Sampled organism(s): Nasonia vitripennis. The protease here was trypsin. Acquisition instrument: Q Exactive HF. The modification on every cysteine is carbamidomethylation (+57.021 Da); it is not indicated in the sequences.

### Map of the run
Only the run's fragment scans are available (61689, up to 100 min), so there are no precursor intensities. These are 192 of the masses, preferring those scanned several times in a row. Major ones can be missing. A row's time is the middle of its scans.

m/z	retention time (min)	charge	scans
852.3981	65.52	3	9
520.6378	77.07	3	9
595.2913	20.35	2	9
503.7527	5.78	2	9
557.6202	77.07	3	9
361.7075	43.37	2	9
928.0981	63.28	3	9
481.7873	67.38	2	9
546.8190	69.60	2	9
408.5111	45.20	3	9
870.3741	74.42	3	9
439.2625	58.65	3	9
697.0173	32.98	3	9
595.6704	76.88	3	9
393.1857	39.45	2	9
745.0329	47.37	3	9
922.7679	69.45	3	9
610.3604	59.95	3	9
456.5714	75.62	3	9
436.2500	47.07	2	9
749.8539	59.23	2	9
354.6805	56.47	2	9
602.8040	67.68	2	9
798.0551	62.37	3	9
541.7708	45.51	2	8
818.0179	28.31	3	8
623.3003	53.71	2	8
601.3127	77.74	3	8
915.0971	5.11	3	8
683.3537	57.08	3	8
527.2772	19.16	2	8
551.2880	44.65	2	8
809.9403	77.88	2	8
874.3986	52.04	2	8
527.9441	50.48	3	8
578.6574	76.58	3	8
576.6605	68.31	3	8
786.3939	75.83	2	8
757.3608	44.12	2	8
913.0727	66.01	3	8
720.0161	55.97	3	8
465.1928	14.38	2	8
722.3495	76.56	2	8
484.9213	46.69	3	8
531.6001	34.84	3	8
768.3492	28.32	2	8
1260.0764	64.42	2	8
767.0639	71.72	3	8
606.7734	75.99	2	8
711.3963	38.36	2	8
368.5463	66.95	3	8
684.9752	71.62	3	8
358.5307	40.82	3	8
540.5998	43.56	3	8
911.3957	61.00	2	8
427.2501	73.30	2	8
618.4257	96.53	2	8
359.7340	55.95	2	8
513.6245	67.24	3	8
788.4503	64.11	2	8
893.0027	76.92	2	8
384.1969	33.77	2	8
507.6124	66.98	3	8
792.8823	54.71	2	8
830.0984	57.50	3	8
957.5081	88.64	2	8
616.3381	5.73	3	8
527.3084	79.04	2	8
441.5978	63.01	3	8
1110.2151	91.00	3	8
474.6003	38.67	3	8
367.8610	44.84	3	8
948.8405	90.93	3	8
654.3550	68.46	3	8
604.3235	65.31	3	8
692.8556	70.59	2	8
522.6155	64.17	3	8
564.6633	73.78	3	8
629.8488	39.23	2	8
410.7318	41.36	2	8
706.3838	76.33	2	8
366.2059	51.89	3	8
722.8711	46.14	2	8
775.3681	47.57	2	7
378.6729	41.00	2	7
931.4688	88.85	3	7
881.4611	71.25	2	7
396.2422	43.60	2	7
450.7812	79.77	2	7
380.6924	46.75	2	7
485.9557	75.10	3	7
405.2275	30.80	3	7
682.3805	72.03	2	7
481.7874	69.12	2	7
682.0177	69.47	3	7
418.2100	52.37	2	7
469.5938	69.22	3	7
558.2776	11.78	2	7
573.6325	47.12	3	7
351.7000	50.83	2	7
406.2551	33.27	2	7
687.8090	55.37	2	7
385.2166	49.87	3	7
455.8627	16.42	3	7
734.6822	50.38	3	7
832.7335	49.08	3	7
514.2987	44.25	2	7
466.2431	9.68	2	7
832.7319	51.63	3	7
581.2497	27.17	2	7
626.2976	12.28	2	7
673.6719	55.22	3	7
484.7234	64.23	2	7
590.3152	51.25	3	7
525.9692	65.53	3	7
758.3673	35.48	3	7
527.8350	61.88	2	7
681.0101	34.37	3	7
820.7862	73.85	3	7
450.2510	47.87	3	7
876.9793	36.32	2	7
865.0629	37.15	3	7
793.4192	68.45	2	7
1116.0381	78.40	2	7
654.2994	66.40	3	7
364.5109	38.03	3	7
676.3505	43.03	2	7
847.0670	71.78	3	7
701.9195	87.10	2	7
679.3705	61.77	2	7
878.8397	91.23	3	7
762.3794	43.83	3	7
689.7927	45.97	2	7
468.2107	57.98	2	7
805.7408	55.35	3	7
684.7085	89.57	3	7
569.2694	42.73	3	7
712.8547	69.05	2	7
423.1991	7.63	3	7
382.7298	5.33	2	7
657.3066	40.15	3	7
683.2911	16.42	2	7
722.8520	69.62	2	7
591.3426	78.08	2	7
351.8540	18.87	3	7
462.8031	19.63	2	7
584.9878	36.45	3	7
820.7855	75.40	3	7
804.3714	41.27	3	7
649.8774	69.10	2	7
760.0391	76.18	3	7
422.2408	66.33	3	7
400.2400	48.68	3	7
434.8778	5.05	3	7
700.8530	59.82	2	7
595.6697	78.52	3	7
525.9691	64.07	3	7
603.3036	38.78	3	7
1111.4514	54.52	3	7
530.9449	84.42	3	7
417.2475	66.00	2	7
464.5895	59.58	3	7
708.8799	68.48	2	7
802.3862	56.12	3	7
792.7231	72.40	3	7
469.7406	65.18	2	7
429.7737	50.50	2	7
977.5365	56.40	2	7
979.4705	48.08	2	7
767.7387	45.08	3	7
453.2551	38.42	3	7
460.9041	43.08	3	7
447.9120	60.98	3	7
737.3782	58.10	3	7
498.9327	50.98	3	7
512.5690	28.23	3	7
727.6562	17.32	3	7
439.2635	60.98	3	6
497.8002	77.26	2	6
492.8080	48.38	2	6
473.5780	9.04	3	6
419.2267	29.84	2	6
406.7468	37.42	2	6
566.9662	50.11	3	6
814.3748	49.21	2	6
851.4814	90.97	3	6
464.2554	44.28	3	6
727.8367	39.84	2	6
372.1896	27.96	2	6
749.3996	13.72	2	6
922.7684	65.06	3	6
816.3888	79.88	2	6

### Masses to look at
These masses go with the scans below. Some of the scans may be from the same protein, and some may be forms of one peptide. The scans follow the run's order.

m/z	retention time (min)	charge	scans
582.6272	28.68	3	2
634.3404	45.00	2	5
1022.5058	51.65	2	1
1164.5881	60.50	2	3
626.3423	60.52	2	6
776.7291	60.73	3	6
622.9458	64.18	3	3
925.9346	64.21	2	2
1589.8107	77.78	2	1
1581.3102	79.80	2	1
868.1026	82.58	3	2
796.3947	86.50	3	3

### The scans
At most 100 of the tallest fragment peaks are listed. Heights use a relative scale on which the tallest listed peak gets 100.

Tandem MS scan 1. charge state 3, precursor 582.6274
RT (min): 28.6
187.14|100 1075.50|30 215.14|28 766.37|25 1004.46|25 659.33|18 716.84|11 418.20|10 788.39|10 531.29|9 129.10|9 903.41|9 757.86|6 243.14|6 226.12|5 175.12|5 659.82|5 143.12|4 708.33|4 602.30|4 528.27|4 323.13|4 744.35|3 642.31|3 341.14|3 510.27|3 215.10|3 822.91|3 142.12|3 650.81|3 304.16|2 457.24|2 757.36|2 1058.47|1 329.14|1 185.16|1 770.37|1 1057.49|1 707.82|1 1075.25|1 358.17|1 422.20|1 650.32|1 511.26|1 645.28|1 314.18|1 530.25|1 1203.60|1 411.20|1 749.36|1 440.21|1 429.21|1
Best match: TLVDNKATDEQINER, 0.99
Annotation: 175.12 is y1, 304.16 is y2, 418.20 is y3, 531.29 is y4, 788.39 is y6, 903.41 is y7, 1004.46 is y8, 1075.50 is y9, 1203.60 is y10, 602.30 is y10++, 659.33 is y11++, 716.84 is y12++, 766.37 is y13++, 822.91 is y14++, 215.14 is b2, 642.31 is y5-NH3, 770.37 is y6-H2O, 1057.49 is y9-H2O, 1058.47 is y9-NH3, 650.32 is y11-H2O++, 650.81 is y11-NH3++, 708.33 is y12-NH3++, 757.36 is y13-H2O++, 757.86 is y13-NH3++, 187.14 is a2, 215.10 is VD internal, 243.14 is NK internal, 314.18 is NKA internal, 329.14 is VDN internal, 358.17 is DNK internal, 429.21 is DNKA internal, 457.24 is VDNK internal

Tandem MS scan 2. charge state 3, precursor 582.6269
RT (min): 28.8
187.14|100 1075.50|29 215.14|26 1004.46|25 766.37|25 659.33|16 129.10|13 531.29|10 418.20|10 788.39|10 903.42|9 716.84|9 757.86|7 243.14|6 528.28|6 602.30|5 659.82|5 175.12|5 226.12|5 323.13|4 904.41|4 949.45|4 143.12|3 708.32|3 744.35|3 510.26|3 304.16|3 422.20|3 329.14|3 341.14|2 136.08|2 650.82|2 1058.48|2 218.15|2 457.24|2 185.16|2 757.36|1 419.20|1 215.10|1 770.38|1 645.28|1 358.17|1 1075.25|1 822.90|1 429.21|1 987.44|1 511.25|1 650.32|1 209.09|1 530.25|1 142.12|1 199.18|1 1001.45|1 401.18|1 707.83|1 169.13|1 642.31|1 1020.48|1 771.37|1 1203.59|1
Same precursor as scan 1 and at about the same time. Shared peaks include that scan's y8, y9, y10, y10++, y11++, y12++, y13++ and y14++.
Best match: TLVDNKATDEQINER, 0.99
Annotation: 175.12 is y1, 304.16 is y2, 418.20 is y3, 531.29 is y4, 788.39 is y6, 903.42 is y7, 1004.46 is y8, 1075.50 is y9, 1203.59 is y10, 602.30 is y10++, 659.33 is y11++, 716.84 is y12++, 766.37 is y13++, 511.25 is y13+++, 822.90 is y14++, 215.14 is b2, 401.18 is y3-NH3, 642.31 is y5-NH3, 770.38 is y6-H2O, 771.37 is y6-NH3, 987.44 is y8-NH3, 1058.48 is y9-NH3, 650.32 is y11-H2O++, 650.82 is y11-NH3++, 707.83 is y12-H2O++, 708.32 is y12-NH3++, 757.36 is y13-H2O++, 757.86 is y13-NH3++, 187.14 is a2, 215.10 is VD internal, 243.14 is NK internal, 329.14 is VDN internal, 358.17 is DNK internal, 457.24 is VDNK internal

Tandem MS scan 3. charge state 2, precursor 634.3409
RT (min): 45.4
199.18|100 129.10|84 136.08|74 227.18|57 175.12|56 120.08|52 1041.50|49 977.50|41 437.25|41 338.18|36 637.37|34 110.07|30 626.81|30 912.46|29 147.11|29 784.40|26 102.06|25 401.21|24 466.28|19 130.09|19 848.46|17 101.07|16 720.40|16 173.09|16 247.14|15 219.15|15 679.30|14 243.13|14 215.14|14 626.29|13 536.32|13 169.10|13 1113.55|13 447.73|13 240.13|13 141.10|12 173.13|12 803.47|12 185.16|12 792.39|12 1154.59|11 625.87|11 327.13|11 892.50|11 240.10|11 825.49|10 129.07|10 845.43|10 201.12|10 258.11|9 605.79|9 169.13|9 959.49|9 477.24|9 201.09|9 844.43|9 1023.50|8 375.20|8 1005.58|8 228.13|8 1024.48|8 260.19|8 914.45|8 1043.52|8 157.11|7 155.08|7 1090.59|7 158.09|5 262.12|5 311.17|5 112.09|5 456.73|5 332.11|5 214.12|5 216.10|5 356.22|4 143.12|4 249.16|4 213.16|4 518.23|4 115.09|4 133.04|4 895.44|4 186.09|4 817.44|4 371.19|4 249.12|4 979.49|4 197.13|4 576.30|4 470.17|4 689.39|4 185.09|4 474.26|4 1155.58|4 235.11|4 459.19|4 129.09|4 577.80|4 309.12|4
Best match: ILEQM[Oxidation]TVVYR, 0.99
Annotation: 175.12 is y1, 338.18 is y2, 437.25 is y3, 536.32 is y4, 637.37 is y5, 784.40 is y6, 912.46 is y7, 456.73 is y7++, 1041.50 is y8, 1154.59 is y9, 577.80 is y9++, 227.18 is b2, 356.22 is b3, 157.11 is y1-H2O, 158.09 is y1-NH3, 720.40 is y6-CH4SO, 848.46 is y7-CH4SO, 895.44 is y7-NH3, 447.73 is y7-H2O++, 977.50 is y8-CH4SO, 1023.50 is y8-H2O, 1024.48 is y8-NH3, 1090.59 is y9-CH4SO, 199.18 is a2, 371.19 is LEQ internal, 518.23 is LEQM[Oxidation] internal, 101.07 is immonium Q, 102.06 is immonium E, 112.09 is immonium R-NH3, 136.08 is immonium Y

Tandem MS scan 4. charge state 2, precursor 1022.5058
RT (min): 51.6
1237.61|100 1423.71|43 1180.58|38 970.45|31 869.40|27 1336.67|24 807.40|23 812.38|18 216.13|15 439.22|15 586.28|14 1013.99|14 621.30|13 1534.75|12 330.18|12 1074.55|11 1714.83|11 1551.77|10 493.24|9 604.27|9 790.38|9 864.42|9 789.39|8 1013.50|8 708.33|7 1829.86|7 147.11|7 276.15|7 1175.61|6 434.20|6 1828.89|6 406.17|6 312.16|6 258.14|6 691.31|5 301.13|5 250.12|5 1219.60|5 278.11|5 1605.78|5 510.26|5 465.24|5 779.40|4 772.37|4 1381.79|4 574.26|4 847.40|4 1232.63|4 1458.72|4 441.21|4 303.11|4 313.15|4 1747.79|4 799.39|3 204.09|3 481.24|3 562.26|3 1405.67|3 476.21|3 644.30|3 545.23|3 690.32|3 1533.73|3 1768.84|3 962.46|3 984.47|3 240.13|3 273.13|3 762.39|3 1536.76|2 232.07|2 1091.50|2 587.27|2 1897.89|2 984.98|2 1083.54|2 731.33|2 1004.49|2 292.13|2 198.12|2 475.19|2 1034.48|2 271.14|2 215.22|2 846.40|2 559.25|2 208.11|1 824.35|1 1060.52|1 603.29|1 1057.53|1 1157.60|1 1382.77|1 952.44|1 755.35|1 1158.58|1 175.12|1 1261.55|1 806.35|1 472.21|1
Best match: SKNYQSVGPITGPEFYEK, 0.99
Annotation: 147.11 is y1, 276.15 is y2, 439.22 is y3, 586.28 is y4, 812.38 is y6, 869.40 is y7, 970.45 is y8, 1083.54 is y9, 1180.58 is y10, 1237.61 is y11, 1336.67 is y12, 1423.71 is y13, 1551.77 is y14, 1714.83 is y15, 216.13 is b2, 330.18 is b3, 493.24 is b4, 621.30 is b5, 708.33 is b6, 807.40 is b7, 864.42 is b8, 481.24 is b9++, 1074.55 is b10, 1175.61 is b11, 1232.63 is b12, 1458.72 is b14, 1605.78 is b15, 1768.84 is b16, 1897.89 is b17, 258.14 is y2-H2O, 952.44 is y8-H2O, 1219.60 is y11-H2O, 1534.75 is y14-NH3, 198.12 is b2-H2O, 312.16 is b3-H2O, 313.15 is b3-NH3, 476.21 is b4-NH3, 603.29 is b5-H2O, 604.27 is b5-NH3, 690.32 is b6-H2O, 691.31 is b6-NH3, 789.39 is b7-H2O, 790.38 is b7-NH3, 846.40 is b8-H2O, 847.40 is b8-NH3, 1057.53 is b10-NH3, 1157.60 is b11-H2O, 1158.58 is b11-NH3, 465.24 is a4, 779.40 is a7, 1013.50 is prec-H2O++, 1013.99 is prec-NH3++, 250.12 is NY-CO internal, 278.11 is NY internal, 292.13 is YQ internal

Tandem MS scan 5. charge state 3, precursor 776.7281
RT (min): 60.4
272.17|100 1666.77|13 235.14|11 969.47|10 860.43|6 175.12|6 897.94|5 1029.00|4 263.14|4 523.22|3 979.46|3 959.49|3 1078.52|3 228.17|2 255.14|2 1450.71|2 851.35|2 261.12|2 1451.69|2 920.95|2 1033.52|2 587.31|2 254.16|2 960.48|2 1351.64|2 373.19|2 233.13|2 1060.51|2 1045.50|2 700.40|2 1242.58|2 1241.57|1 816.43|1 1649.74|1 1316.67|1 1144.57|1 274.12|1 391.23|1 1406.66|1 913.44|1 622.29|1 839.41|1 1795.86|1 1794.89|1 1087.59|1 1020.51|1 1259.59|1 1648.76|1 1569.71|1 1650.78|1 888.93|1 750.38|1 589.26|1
Best match: YVKPYFDVNDKVCLVTDPR, 0.99
Annotation: 175.12 is y1, 272.17 is y2, 587.31 is y5, 700.40 is y6, 860.43 is y7, 959.49 is y8, 1087.59 is y9, 1316.67 is y11, 839.41 is y14++, 969.47 is y16++, 1033.52 is y17++, 263.14 is b2, 391.23 is b3, 913.44 is b7, 1241.57 is b10, 920.95 is b15++, 1029.00 is b17++, 254.16 is y2-H2O, 255.14 is y2-NH3, 960.48 is y16-H2O++, 235.14 is a2, 228.17 is VK internal, 233.13 is PY-CO internal, 261.12 is PY internal, 274.12 is CL internal, 523.22 is PYFD internal, 622.29 is PYFDV internal, 1242.58 is b10 isotope

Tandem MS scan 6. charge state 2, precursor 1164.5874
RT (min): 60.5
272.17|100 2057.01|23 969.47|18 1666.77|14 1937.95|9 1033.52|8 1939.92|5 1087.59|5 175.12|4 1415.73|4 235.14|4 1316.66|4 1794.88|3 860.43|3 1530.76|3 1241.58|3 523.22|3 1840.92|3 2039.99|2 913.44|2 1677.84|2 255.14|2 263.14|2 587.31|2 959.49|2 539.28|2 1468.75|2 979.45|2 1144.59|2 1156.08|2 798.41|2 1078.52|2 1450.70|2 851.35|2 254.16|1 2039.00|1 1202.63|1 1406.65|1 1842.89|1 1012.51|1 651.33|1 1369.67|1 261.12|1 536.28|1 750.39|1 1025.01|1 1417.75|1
The same neutral mass as scan 5, in a different charge state and at about the same time. Recurring here: that scan's y2, y5, y7, y8, y9, y11, y16++ and y17++.
Best match: YVKPYFDVNDKVCLVTDPR, 0.99
Annotation: 175.12 is y1, 272.17 is y2, 587.31 is y5, 860.43 is y7, 959.49 is y8, 1087.59 is y9, 1202.63 is y10, 1316.66 is y11, 1415.73 is y12, 1530.76 is y13, 1677.84 is y14, 1937.95 is y16, 969.47 is y16++, 1033.52 is y17++, 263.14 is b2, 798.41 is b6, 913.44 is b7, 1012.51 is b8, 1241.58 is b10, 1369.67 is b11, 1468.75 is b12, 1840.92 is b15, 2057.01 is b17, 254.16 is y2-H2O, 255.14 is y2-NH3, 1025.01 is y17-NH3++, 2039.00 is b17-H2O, 235.14 is a2, 1156.08 is prec-NH3++, 261.12 is PY internal, 523.22 is PYFD internal, 2039.99 is b17-H2O isotope

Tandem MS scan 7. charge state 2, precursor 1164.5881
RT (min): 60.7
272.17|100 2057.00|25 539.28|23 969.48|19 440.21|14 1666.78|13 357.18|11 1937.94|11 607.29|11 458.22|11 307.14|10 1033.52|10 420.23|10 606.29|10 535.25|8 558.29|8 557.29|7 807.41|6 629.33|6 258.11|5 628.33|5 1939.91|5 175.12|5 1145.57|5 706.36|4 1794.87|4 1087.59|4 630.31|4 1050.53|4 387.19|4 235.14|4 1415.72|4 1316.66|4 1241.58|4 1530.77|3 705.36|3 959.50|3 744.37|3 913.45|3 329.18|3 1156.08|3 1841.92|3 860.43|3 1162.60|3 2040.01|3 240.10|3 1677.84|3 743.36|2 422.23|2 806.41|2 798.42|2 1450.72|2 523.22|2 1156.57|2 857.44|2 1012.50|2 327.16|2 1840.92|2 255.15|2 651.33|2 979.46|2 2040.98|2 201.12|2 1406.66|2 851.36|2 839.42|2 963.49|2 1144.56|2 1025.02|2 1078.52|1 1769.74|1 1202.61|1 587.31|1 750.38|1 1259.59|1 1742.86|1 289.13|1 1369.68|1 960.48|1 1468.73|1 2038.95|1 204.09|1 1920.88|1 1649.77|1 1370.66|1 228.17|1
The same neutral mass as scan 5, in a different charge state and at about the same time. The peaks in common include that scan's y5, y7, y8, y9, y11, y14++, y16++ and y17++.
Best match: YVKPYFDVNDKVCLVTDPR, 0.99
Annotation: 175.12 is y1, 272.17 is y2, 587.31 is y5, 860.43 is y7, 959.50 is y8, 1087.59 is y9, 1202.61 is y10, 1316.66 is y11, 1415.72 is y12, 1530.77 is y13, 1677.84 is y14, 839.42 is y14++, 1937.94 is y16, 969.48 is y16++, 1033.52 is y17++, 798.42 is b6, 913.45 is b7, 1012.50 is b8, 1241.58 is b10, 1369.68 is b11, 1468.73 is b12, 1840.92 is b15, 2057.00 is b17, 255.15 is y2-NH3, 1920.88 is y16-NH3, 960.48 is y16-H2O++, 1025.02 is y17-NH3++, 1450.72 is b12-H2O, 2038.95 is b17-H2O, 2040.01 is b17-NH3, 235.14 is a2, 1156.08 is prec-NH3++, 201.12 is VT internal, 228.17 is VK internal, 523.22 is PYFD internal, 1841.92 is b15 isotope

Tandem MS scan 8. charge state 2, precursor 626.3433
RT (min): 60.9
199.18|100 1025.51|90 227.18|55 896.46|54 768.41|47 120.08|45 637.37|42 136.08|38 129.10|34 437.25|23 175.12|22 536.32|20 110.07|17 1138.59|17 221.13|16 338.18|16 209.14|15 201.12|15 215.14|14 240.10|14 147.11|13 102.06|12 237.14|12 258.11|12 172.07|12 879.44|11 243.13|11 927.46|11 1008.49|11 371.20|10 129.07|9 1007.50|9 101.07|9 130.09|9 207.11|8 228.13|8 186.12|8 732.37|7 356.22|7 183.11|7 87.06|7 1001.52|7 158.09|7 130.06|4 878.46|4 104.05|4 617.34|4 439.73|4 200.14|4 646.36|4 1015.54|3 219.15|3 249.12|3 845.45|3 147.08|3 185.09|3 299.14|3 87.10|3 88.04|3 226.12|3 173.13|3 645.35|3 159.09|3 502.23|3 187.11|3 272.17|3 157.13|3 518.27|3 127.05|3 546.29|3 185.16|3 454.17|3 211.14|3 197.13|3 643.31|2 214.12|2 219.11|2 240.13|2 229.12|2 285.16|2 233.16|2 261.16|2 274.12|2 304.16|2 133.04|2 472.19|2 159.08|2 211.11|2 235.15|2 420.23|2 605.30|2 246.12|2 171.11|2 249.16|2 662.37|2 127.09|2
Relative to scan 3, the neutral mass is about 16.00 Da lighter. Recurring here: that scan's b2, b3, y1, y2, y3, y4 and y5. Shifted by that mass: that scan's y6 to 768.41, y7 to 896.46, y8 to 1025.51, y9 to 1138.59.
Best match: ILEQMTVVYR, 0.99
Annotation: 175.12 is y1, 338.18 is y2, 437.25 is y3, 536.32 is y4, 637.37 is y5, 768.41 is y6, 896.46 is y7, 1025.51 is y8, 1138.59 is y9, 227.18 is b2, 356.22 is b3, 158.09 is y1-NH3, 420.23 is y3-NH3, 878.46 is y7-H2O, 879.44 is y7-NH3, 439.73 is y7-H2O++, 1007.50 is y8-H2O, 1008.49 is y8-NH3, 199.18 is a2, 617.34 is prec-H2O++, 173.13 is TV-CO internal, 183.11 is TV-H2O internal, 201.12 is TV internal, 215.14 is LE-CO internal, 240.10 is EQ-H2O internal, 243.13 is LE internal, 258.11 is EQ internal, 371.20 is LEQ internal, 502.23 is LEQM internal, 101.07 is immonium Q, 102.06 is immonium E, 104.05 is immonium M, 136.08 is immonium Y

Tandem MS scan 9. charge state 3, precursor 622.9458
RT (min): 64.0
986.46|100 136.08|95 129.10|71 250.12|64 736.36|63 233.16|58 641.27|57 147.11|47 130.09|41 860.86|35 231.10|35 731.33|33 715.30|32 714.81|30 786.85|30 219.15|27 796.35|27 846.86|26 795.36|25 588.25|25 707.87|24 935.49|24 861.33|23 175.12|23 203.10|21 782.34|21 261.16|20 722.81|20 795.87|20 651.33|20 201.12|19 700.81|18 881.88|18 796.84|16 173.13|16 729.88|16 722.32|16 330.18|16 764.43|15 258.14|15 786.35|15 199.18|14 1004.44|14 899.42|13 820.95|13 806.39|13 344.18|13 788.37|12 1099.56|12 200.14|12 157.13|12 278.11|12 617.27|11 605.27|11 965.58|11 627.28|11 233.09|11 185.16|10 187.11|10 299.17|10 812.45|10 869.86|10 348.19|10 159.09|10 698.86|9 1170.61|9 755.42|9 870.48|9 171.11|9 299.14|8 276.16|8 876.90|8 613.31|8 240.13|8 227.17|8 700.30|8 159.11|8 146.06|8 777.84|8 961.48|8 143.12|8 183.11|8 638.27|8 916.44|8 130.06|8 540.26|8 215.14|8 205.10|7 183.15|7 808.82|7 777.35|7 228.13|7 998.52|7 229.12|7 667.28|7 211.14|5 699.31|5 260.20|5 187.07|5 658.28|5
Best match: NYQSVGPITGPEFYEK with a calcium ion in place of two protons (+37.947 Da); the site is not settled, 0.25
Annotation: 147.11 is y1, 276.16 is y2, 638.27 is y11++, 731.33 is y13++, 795.36 is y14++, 876.90 is y15++, 278.11 is b2, 129.10 is y1-H2O, 130.09 is y1-NH3, 258.14 is y2-H2O, 722.32 is y13-H2O++, 722.81 is y13-NH3++, 786.35 is y14-H2O++, 786.85 is y14-NH3++, 250.12 is a2, 617.27 is prec-NH3+++, 136.08 is immonium Y

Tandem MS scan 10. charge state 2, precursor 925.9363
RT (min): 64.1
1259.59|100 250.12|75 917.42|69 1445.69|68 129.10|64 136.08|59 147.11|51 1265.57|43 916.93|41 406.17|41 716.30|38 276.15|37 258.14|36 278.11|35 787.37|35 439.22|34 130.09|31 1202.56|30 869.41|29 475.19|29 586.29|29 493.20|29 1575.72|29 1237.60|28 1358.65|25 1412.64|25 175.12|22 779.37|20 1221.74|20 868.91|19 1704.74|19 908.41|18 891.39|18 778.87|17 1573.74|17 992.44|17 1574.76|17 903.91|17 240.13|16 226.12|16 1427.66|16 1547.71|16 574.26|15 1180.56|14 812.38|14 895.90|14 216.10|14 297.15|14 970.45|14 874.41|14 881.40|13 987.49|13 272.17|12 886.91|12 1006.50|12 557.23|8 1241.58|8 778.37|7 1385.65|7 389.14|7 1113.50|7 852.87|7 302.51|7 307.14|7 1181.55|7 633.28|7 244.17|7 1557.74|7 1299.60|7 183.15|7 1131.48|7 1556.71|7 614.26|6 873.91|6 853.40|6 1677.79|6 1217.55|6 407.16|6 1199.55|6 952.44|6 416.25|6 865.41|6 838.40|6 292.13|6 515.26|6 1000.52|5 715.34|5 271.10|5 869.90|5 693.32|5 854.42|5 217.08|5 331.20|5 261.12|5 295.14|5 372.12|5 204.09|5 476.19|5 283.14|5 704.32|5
Best match: none found

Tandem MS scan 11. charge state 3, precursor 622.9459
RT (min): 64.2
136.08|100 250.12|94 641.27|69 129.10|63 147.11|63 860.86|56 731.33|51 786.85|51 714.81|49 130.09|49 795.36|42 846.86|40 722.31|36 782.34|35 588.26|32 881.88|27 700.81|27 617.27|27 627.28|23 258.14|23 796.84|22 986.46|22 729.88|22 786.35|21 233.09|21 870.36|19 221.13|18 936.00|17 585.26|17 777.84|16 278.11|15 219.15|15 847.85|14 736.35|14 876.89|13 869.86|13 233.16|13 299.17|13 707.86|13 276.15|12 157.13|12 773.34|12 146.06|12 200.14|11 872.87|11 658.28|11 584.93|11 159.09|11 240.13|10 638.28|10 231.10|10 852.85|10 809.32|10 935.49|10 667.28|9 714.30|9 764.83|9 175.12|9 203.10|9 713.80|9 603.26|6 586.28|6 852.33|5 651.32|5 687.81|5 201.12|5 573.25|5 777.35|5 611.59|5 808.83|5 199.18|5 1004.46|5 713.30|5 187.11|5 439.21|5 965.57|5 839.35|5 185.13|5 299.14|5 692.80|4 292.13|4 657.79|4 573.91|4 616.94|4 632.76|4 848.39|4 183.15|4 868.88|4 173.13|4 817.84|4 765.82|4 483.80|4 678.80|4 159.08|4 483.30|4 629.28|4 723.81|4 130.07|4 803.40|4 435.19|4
Relative to scan 4, the neutral mass is about 177.18 Da lighter. Shared peaks include that scan's y1, y2, y3 and y4.
Best match: NYQSVGPITGPEFYEK with a calcium ion in place of two protons (+37.947 Da); the site is not settled, 0.90
Annotation: 147.11 is y1, 276.15 is y2, 439.21 is y3, 586.28 is y4, 638.28 is y11++, 687.81 is y12++, 731.33 is y13++, 795.36 is y14++, 876.89 is y15++, 584.93 is y15+++, 278.11 is b2, 129.10 is y1-H2O, 130.09 is y1-NH3, 258.14 is y2-H2O, 130.07 is y2-NH3++, 629.28 is y11-H2O++, 678.80 is y12-H2O++, 722.31 is y13-H2O++, 786.35 is y14-H2O++, 786.85 is y14-NH3++, 250.12 is a2, 616.94 is prec-H2O+++, 617.27 is prec-NH3+++, 136.08 is immonium Y, 585.26 is y15+++ isotope

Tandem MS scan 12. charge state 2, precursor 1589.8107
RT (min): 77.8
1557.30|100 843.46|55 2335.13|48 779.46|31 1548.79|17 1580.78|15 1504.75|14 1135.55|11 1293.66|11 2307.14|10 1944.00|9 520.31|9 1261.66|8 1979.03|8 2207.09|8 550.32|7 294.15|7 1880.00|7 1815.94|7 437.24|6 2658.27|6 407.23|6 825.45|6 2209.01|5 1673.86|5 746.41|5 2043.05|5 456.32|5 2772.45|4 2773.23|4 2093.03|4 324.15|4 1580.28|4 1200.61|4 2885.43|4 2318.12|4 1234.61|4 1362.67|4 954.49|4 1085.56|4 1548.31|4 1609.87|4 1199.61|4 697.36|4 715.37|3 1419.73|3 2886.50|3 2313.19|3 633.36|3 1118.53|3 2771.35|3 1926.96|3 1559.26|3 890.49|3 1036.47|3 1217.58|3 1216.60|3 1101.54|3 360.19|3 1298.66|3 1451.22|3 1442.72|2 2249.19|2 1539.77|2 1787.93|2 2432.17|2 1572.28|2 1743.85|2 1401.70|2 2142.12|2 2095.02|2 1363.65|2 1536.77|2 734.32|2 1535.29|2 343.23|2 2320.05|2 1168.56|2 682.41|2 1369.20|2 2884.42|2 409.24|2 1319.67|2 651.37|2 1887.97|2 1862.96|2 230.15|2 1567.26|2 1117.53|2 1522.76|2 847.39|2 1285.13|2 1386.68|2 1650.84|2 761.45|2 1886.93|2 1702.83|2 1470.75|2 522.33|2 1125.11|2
Best match: IYTVDCLGNVVGGRPTIYNNQPPELLM[Oxidation]K isolated at M+1, 0.99
Annotation: 294.15 is y2, 407.23 is y3, 520.31 is y4, 746.41 is y6, 843.46 is y7, 1085.56 is y9, 1199.61 is y10, 1362.67 is y11, 1673.86 is y14, 1944.00 is y17, 2043.05 is y18, 2142.12 is y19, 2313.19 is y21, 1293.66 is y23++, 1451.22 is y26++, 1036.47 is b9, 1135.55 is b10, 1234.61 is b11, 1504.75 is b14, 1702.83 is b16, 1815.94 is b17, 1979.03 is b18, 2093.03 is b19, 2207.09 is b20, 2335.13 is b21, 2432.17 is b22, 1216.60 is b22++, 2658.27 is b24, 2771.35 is b25, 2884.42 is b26, 1442.72 is b26++, 230.15 is y2-CH4SO, 343.23 is y3-CH4SO, 456.32 is y4-CH4SO, 682.41 is y6-CH4SO, 779.46 is y7-CH4SO, 825.45 is y7-H2O, 954.49 is y8-NH3, 1880.00 is y17-CH4SO, 1926.96 is y17-NH3, 2249.19 is y21-CH4SO, 1261.66 is y23-CH4SO++, 1285.13 is y23-NH3++, 360.19 is b3-H2O, 734.32 is b6-H2O, 847.39 is b7-H2O, 1117.53 is b10-H2O, 1118.53 is b10-NH3, 1217.58 is b11-NH3, 2318.12 is b21-NH3, 1787.93 is a17, 2307.14 is a21, 1557.30 is prec-CH4SO++, 1580.28 is prec-H2O++, 1580.78 is prec-NH3++, 324.15 is PPE internal, 437.24 is PPEL internal, 550.32 is PPELL internal, 697.36 is PPELLM[Oxidation] internal, 1200.61 is y10 isotope, 2885.43 is b26 isotope

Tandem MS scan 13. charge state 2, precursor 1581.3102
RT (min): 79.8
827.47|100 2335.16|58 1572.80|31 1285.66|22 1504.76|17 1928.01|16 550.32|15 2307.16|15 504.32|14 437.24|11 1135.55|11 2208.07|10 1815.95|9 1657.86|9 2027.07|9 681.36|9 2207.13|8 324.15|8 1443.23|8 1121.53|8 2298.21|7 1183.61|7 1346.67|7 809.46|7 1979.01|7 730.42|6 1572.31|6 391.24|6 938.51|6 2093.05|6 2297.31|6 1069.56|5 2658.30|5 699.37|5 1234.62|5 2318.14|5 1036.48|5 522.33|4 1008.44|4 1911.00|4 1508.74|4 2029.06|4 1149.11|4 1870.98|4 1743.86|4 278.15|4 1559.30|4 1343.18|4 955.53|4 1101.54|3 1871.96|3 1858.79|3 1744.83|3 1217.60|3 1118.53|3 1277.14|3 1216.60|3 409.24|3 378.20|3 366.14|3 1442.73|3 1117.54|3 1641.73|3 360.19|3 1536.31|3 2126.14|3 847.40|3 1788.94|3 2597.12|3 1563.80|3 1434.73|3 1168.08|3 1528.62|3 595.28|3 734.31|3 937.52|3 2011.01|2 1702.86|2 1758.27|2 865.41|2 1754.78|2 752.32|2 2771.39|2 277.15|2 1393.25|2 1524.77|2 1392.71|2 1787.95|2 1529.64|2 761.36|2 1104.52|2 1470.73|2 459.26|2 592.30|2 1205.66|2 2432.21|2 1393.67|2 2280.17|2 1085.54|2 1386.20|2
Best match: IYTVDCLGNVVGGRPTIYNNQPPELLMK, 0.99
Annotation: 278.15 is y2, 391.24 is y3, 504.32 is y4, 730.42 is y6, 827.47 is y7, 955.53 is y8, 1069.56 is y9, 1183.61 is y10, 1346.67 is y11, 1657.86 is y14, 1870.98 is y16, 1928.01 is y17, 2027.07 is y18, 2126.14 is y19, 1149.11 is y21++, 1205.66 is y22++, 1285.66 is y23++, 1343.18 is y24++, 1392.71 is y25++, 1443.23 is y26++, 1524.77 is y27++, 277.15 is b2, 378.20 is b3, 592.30 is b5, 752.32 is b6, 865.41 is b7, 1036.48 is b9, 1135.55 is b10, 1234.62 is b11, 1504.76 is b14, 1702.86 is b16, 1815.95 is b17, 1979.01 is b18, 2093.05 is b19, 2335.16 is b21, 1168.08 is b21++, 2432.21 is b22, 1216.60 is b22++, 2658.30 is b24, 2771.39 is b25, 1386.20 is b25++, 1442.73 is b26++, 809.46 is y7-H2O, 937.52 is y8-H2O, 938.51 is y8-NH3, 1911.00 is y17-NH3, 2280.17 is y21-NH3, 1277.14 is y23-NH3++, 1434.73 is y26-NH3++, 360.19 is b3-H2O, 459.26 is b4-H2O, 734.31 is b6-H2O, 847.40 is b7-H2O, 1117.54 is b10-H2O, 1118.53 is b10-NH3, 1217.60 is b11-NH3, 2318.14 is b21-NH3, 1787.95 is a17, 2307.16 is a21, 1572.31 is prec-H2O++, 1572.80 is prec-NH3++, 324.15 is PPE internal, 437.24 is PPEL internal, 550.32 is PPELL internal, 681.36 is PPELLM internal

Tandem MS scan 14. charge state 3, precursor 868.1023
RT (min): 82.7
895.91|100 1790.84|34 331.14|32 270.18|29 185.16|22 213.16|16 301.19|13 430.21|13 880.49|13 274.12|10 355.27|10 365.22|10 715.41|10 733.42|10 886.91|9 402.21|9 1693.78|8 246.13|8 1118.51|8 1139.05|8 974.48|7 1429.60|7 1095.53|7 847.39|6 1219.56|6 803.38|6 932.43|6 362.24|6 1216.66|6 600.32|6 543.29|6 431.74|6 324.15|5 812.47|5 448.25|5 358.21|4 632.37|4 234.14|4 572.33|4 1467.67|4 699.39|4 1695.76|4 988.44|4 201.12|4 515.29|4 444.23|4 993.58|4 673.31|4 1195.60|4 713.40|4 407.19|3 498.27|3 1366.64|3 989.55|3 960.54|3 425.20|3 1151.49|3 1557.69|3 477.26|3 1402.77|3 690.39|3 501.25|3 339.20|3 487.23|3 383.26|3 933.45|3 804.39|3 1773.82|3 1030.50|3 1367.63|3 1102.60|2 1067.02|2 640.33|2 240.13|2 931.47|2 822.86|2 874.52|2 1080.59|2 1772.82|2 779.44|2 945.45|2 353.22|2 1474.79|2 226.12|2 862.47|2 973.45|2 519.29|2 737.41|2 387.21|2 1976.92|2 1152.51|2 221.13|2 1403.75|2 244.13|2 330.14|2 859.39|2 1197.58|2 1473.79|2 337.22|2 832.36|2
Best match: IVGICLGVPPETFTWEYYDKSK, 0.99
Annotation: 234.14 is y2, 362.24 is y3, 477.26 is y4, 640.33 is y5, 803.38 is y6, 932.43 is y7, 1118.51 is y8, 1219.56 is y9, 1366.64 is y10, 1467.67 is y11, 1693.78 is y13, 847.39 is y13++, 1790.84 is y14, 895.91 is y14++, 945.45 is y15++, 1030.50 is y17++, 213.16 is b2, 270.18 is b3, 383.26 is b4, 543.29 is b5, 713.40 is b7, 812.47 is b8, 1772.82 is y14-H2O, 1773.82 is y14-NH3, 886.91 is y14-H2O++, 185.16 is a2, 355.27 is a4, 244.13 is DK internal, 246.13 is IC-CO internal, 274.12 is IC internal, 324.15 is PPE internal, 331.14 is GIC internal, 387.21 is ICL internal, 407.19 is YDK internal, 425.20 is PPET internal, 430.21 is VGIC internal, 444.23 is GICL internal, 673.31 is PPETFT internal

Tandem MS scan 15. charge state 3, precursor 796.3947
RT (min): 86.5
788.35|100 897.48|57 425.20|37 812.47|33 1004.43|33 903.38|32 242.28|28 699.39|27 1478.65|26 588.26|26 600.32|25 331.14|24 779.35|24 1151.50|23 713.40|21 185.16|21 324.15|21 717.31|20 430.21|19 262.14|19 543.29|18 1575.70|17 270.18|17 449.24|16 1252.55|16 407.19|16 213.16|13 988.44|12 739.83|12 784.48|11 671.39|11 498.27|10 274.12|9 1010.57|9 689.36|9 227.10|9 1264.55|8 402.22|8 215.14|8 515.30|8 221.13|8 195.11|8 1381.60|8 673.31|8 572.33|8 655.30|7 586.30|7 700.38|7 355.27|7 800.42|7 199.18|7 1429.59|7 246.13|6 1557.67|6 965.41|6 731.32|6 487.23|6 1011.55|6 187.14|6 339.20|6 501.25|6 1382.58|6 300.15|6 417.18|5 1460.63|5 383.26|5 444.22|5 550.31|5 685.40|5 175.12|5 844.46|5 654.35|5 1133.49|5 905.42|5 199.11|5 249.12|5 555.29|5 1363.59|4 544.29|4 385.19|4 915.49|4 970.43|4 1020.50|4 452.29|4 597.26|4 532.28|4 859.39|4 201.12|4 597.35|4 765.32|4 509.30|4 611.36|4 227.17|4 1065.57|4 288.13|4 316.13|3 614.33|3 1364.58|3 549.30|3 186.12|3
Relative to scan 14, this peptide measures about 215.12 Da lighter. Shared peaks include scan 14's b2, b3, b4, b5, b7 and b8. Moved by the same mass: scan 14's y4 to 262.14 (y2 here), y5 to 425.20 (y3 here), y6 to 588.26 (y4 here), y7 to 717.31 (y5 here), y8 to 903.38 (y6 here).
Best match: IVGICLGVPPETFTWEYYDK, 0.99
Annotation: 262.14 is y2, 425.20 is y3, 588.26 is y4, 717.31 is y5, 903.38 is y6, 1004.43 is y7, 1151.50 is y8, 1252.55 is y9, 1381.60 is y10, 1478.65 is y11, 739.83 is y11++, 1575.70 is y12, 788.35 is y12++, 213.16 is b2, 270.18 is b3, 383.26 is b4, 543.29 is b5, 713.40 is b7, 812.47 is b8, 407.19 is y3-H2O, 1133.49 is y8-H2O, 1363.59 is y10-H2O, 1364.58 is y10-NH3, 1460.63 is y11-H2O, 1557.67 is y12-H2O, 779.35 is y12-H2O++, 185.16 is a2, 355.27 is a4, 515.30 is a5, 685.40 is a7, 195.11 is PP internal, 199.11 is PE-CO internal, 221.13 is TF-CO internal, 227.10 is PE internal, 246.13 is IC-CO internal, 249.12 is TF internal, 274.12 is IC internal, 288.13 is TW internal, 316.13 is WE internal, 324.15 is PPE internal, 331.14 is GIC internal, 417.18 is TWE internal, 430.21 is VGIC internal, 444.22 is GICL internal

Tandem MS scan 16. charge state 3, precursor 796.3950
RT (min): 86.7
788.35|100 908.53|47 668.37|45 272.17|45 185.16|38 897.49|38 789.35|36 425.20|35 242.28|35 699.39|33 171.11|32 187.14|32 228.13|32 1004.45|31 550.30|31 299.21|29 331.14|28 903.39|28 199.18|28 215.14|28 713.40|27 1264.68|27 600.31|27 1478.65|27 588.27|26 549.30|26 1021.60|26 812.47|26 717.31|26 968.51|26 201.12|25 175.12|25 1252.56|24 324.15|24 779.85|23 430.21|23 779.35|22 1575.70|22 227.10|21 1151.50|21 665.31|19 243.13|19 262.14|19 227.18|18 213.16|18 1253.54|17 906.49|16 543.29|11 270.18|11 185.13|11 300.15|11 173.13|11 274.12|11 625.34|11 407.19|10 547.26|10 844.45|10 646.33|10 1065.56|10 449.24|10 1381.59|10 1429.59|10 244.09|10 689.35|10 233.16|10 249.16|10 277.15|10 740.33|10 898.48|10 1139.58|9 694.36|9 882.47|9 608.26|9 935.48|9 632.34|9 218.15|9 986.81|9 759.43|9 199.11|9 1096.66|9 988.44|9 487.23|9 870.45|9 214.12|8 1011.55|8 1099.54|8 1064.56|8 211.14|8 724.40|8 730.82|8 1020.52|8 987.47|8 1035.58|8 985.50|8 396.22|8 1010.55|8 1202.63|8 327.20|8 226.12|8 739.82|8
Same precursor as scan 15 and at about the same time. Shared peaks include scan 15's y6, y8, y9, y10, y11, y11++, y12 and y12++.
Best match: IVGICLGVPPETFTWEYYDK, 0.99
Annotation: 262.14 is y2, 425.20 is y3, 588.27 is y4, 717.31 is y5, 903.39 is y6, 1151.50 is y8, 1252.56 is y9, 1381.59 is y10, 1478.65 is y11, 739.82 is y11++, 1575.70 is y12, 788.35 is y12++, 213.16 is b2, 270.18 is b3, 543.29 is b5, 713.40 is b7, 812.47 is b8, 407.19 is y3-H2O, 730.82 is y11-H2O++, 779.35 is y12-H2O++, 779.85 is y12-NH3++, 185.16 is a2, 324.15 is PPE internal, 331.14 is GIC internal, 430.21 is VGIC internal

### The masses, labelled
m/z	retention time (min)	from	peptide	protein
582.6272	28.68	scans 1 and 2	TLVDNKATDEQINER	Bleomycin hydrolase (A0A7M7G134)
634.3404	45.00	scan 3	ILEQM[Oxidation]TVVYR	Bleomycin hydrolase (A0A7M7G134)
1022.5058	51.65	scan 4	SKNYQSVGPITGPEFYEK	Bleomycin hydrolase (A0A7M7G134)
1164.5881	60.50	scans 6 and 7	YVKPYFDVNDKVCLVTDPR	Bleomycin hydrolase (A0A7M7G134)
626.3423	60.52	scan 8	ILEQMTVVYR	Bleomycin hydrolase (A0A7M7G134)
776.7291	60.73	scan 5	YVKPYFDVNDKVCLVTDPR	Bleomycin hydrolase (A0A7M7G134)
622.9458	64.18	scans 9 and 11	NYQSVGPITGPEFYEK and a calcium ion in place of two protons (+37.947 Da), position not fixed by the fragments	Bleomycin hydrolase (A0A7M7G134)
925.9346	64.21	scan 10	unknown	-
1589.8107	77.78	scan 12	IYTVDCLGNVVGGRPTIYNNQPPELLM[Oxidation]K isolated at M+1	Bleomycin hydrolase (A0A7M7G134)
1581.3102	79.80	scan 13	IYTVDCLGNVVGGRPTIYNNQPPELLMK	Bleomycin hydrolase (A0A7M7G134)
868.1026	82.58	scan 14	IVGICLGVPPETFTWEYYDKSK	Bleomycin hydrolase (A0A7M7G134)
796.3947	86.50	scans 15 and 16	IVGICLGVPPETFTWEYYDK	Bleomycin hydrolase (A0A7M7G134)

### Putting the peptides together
- Scans 1, 2, 3, 4, 5, 6, 7, 8, 11, 12, 13, 14, 15 and 16: 8 peptides of Bleomycin hydrolase (100117484, A0A7M7G134). These scans cover residues 196-277 and 285-312 of its 456 residues. Scan 9 may belong here too.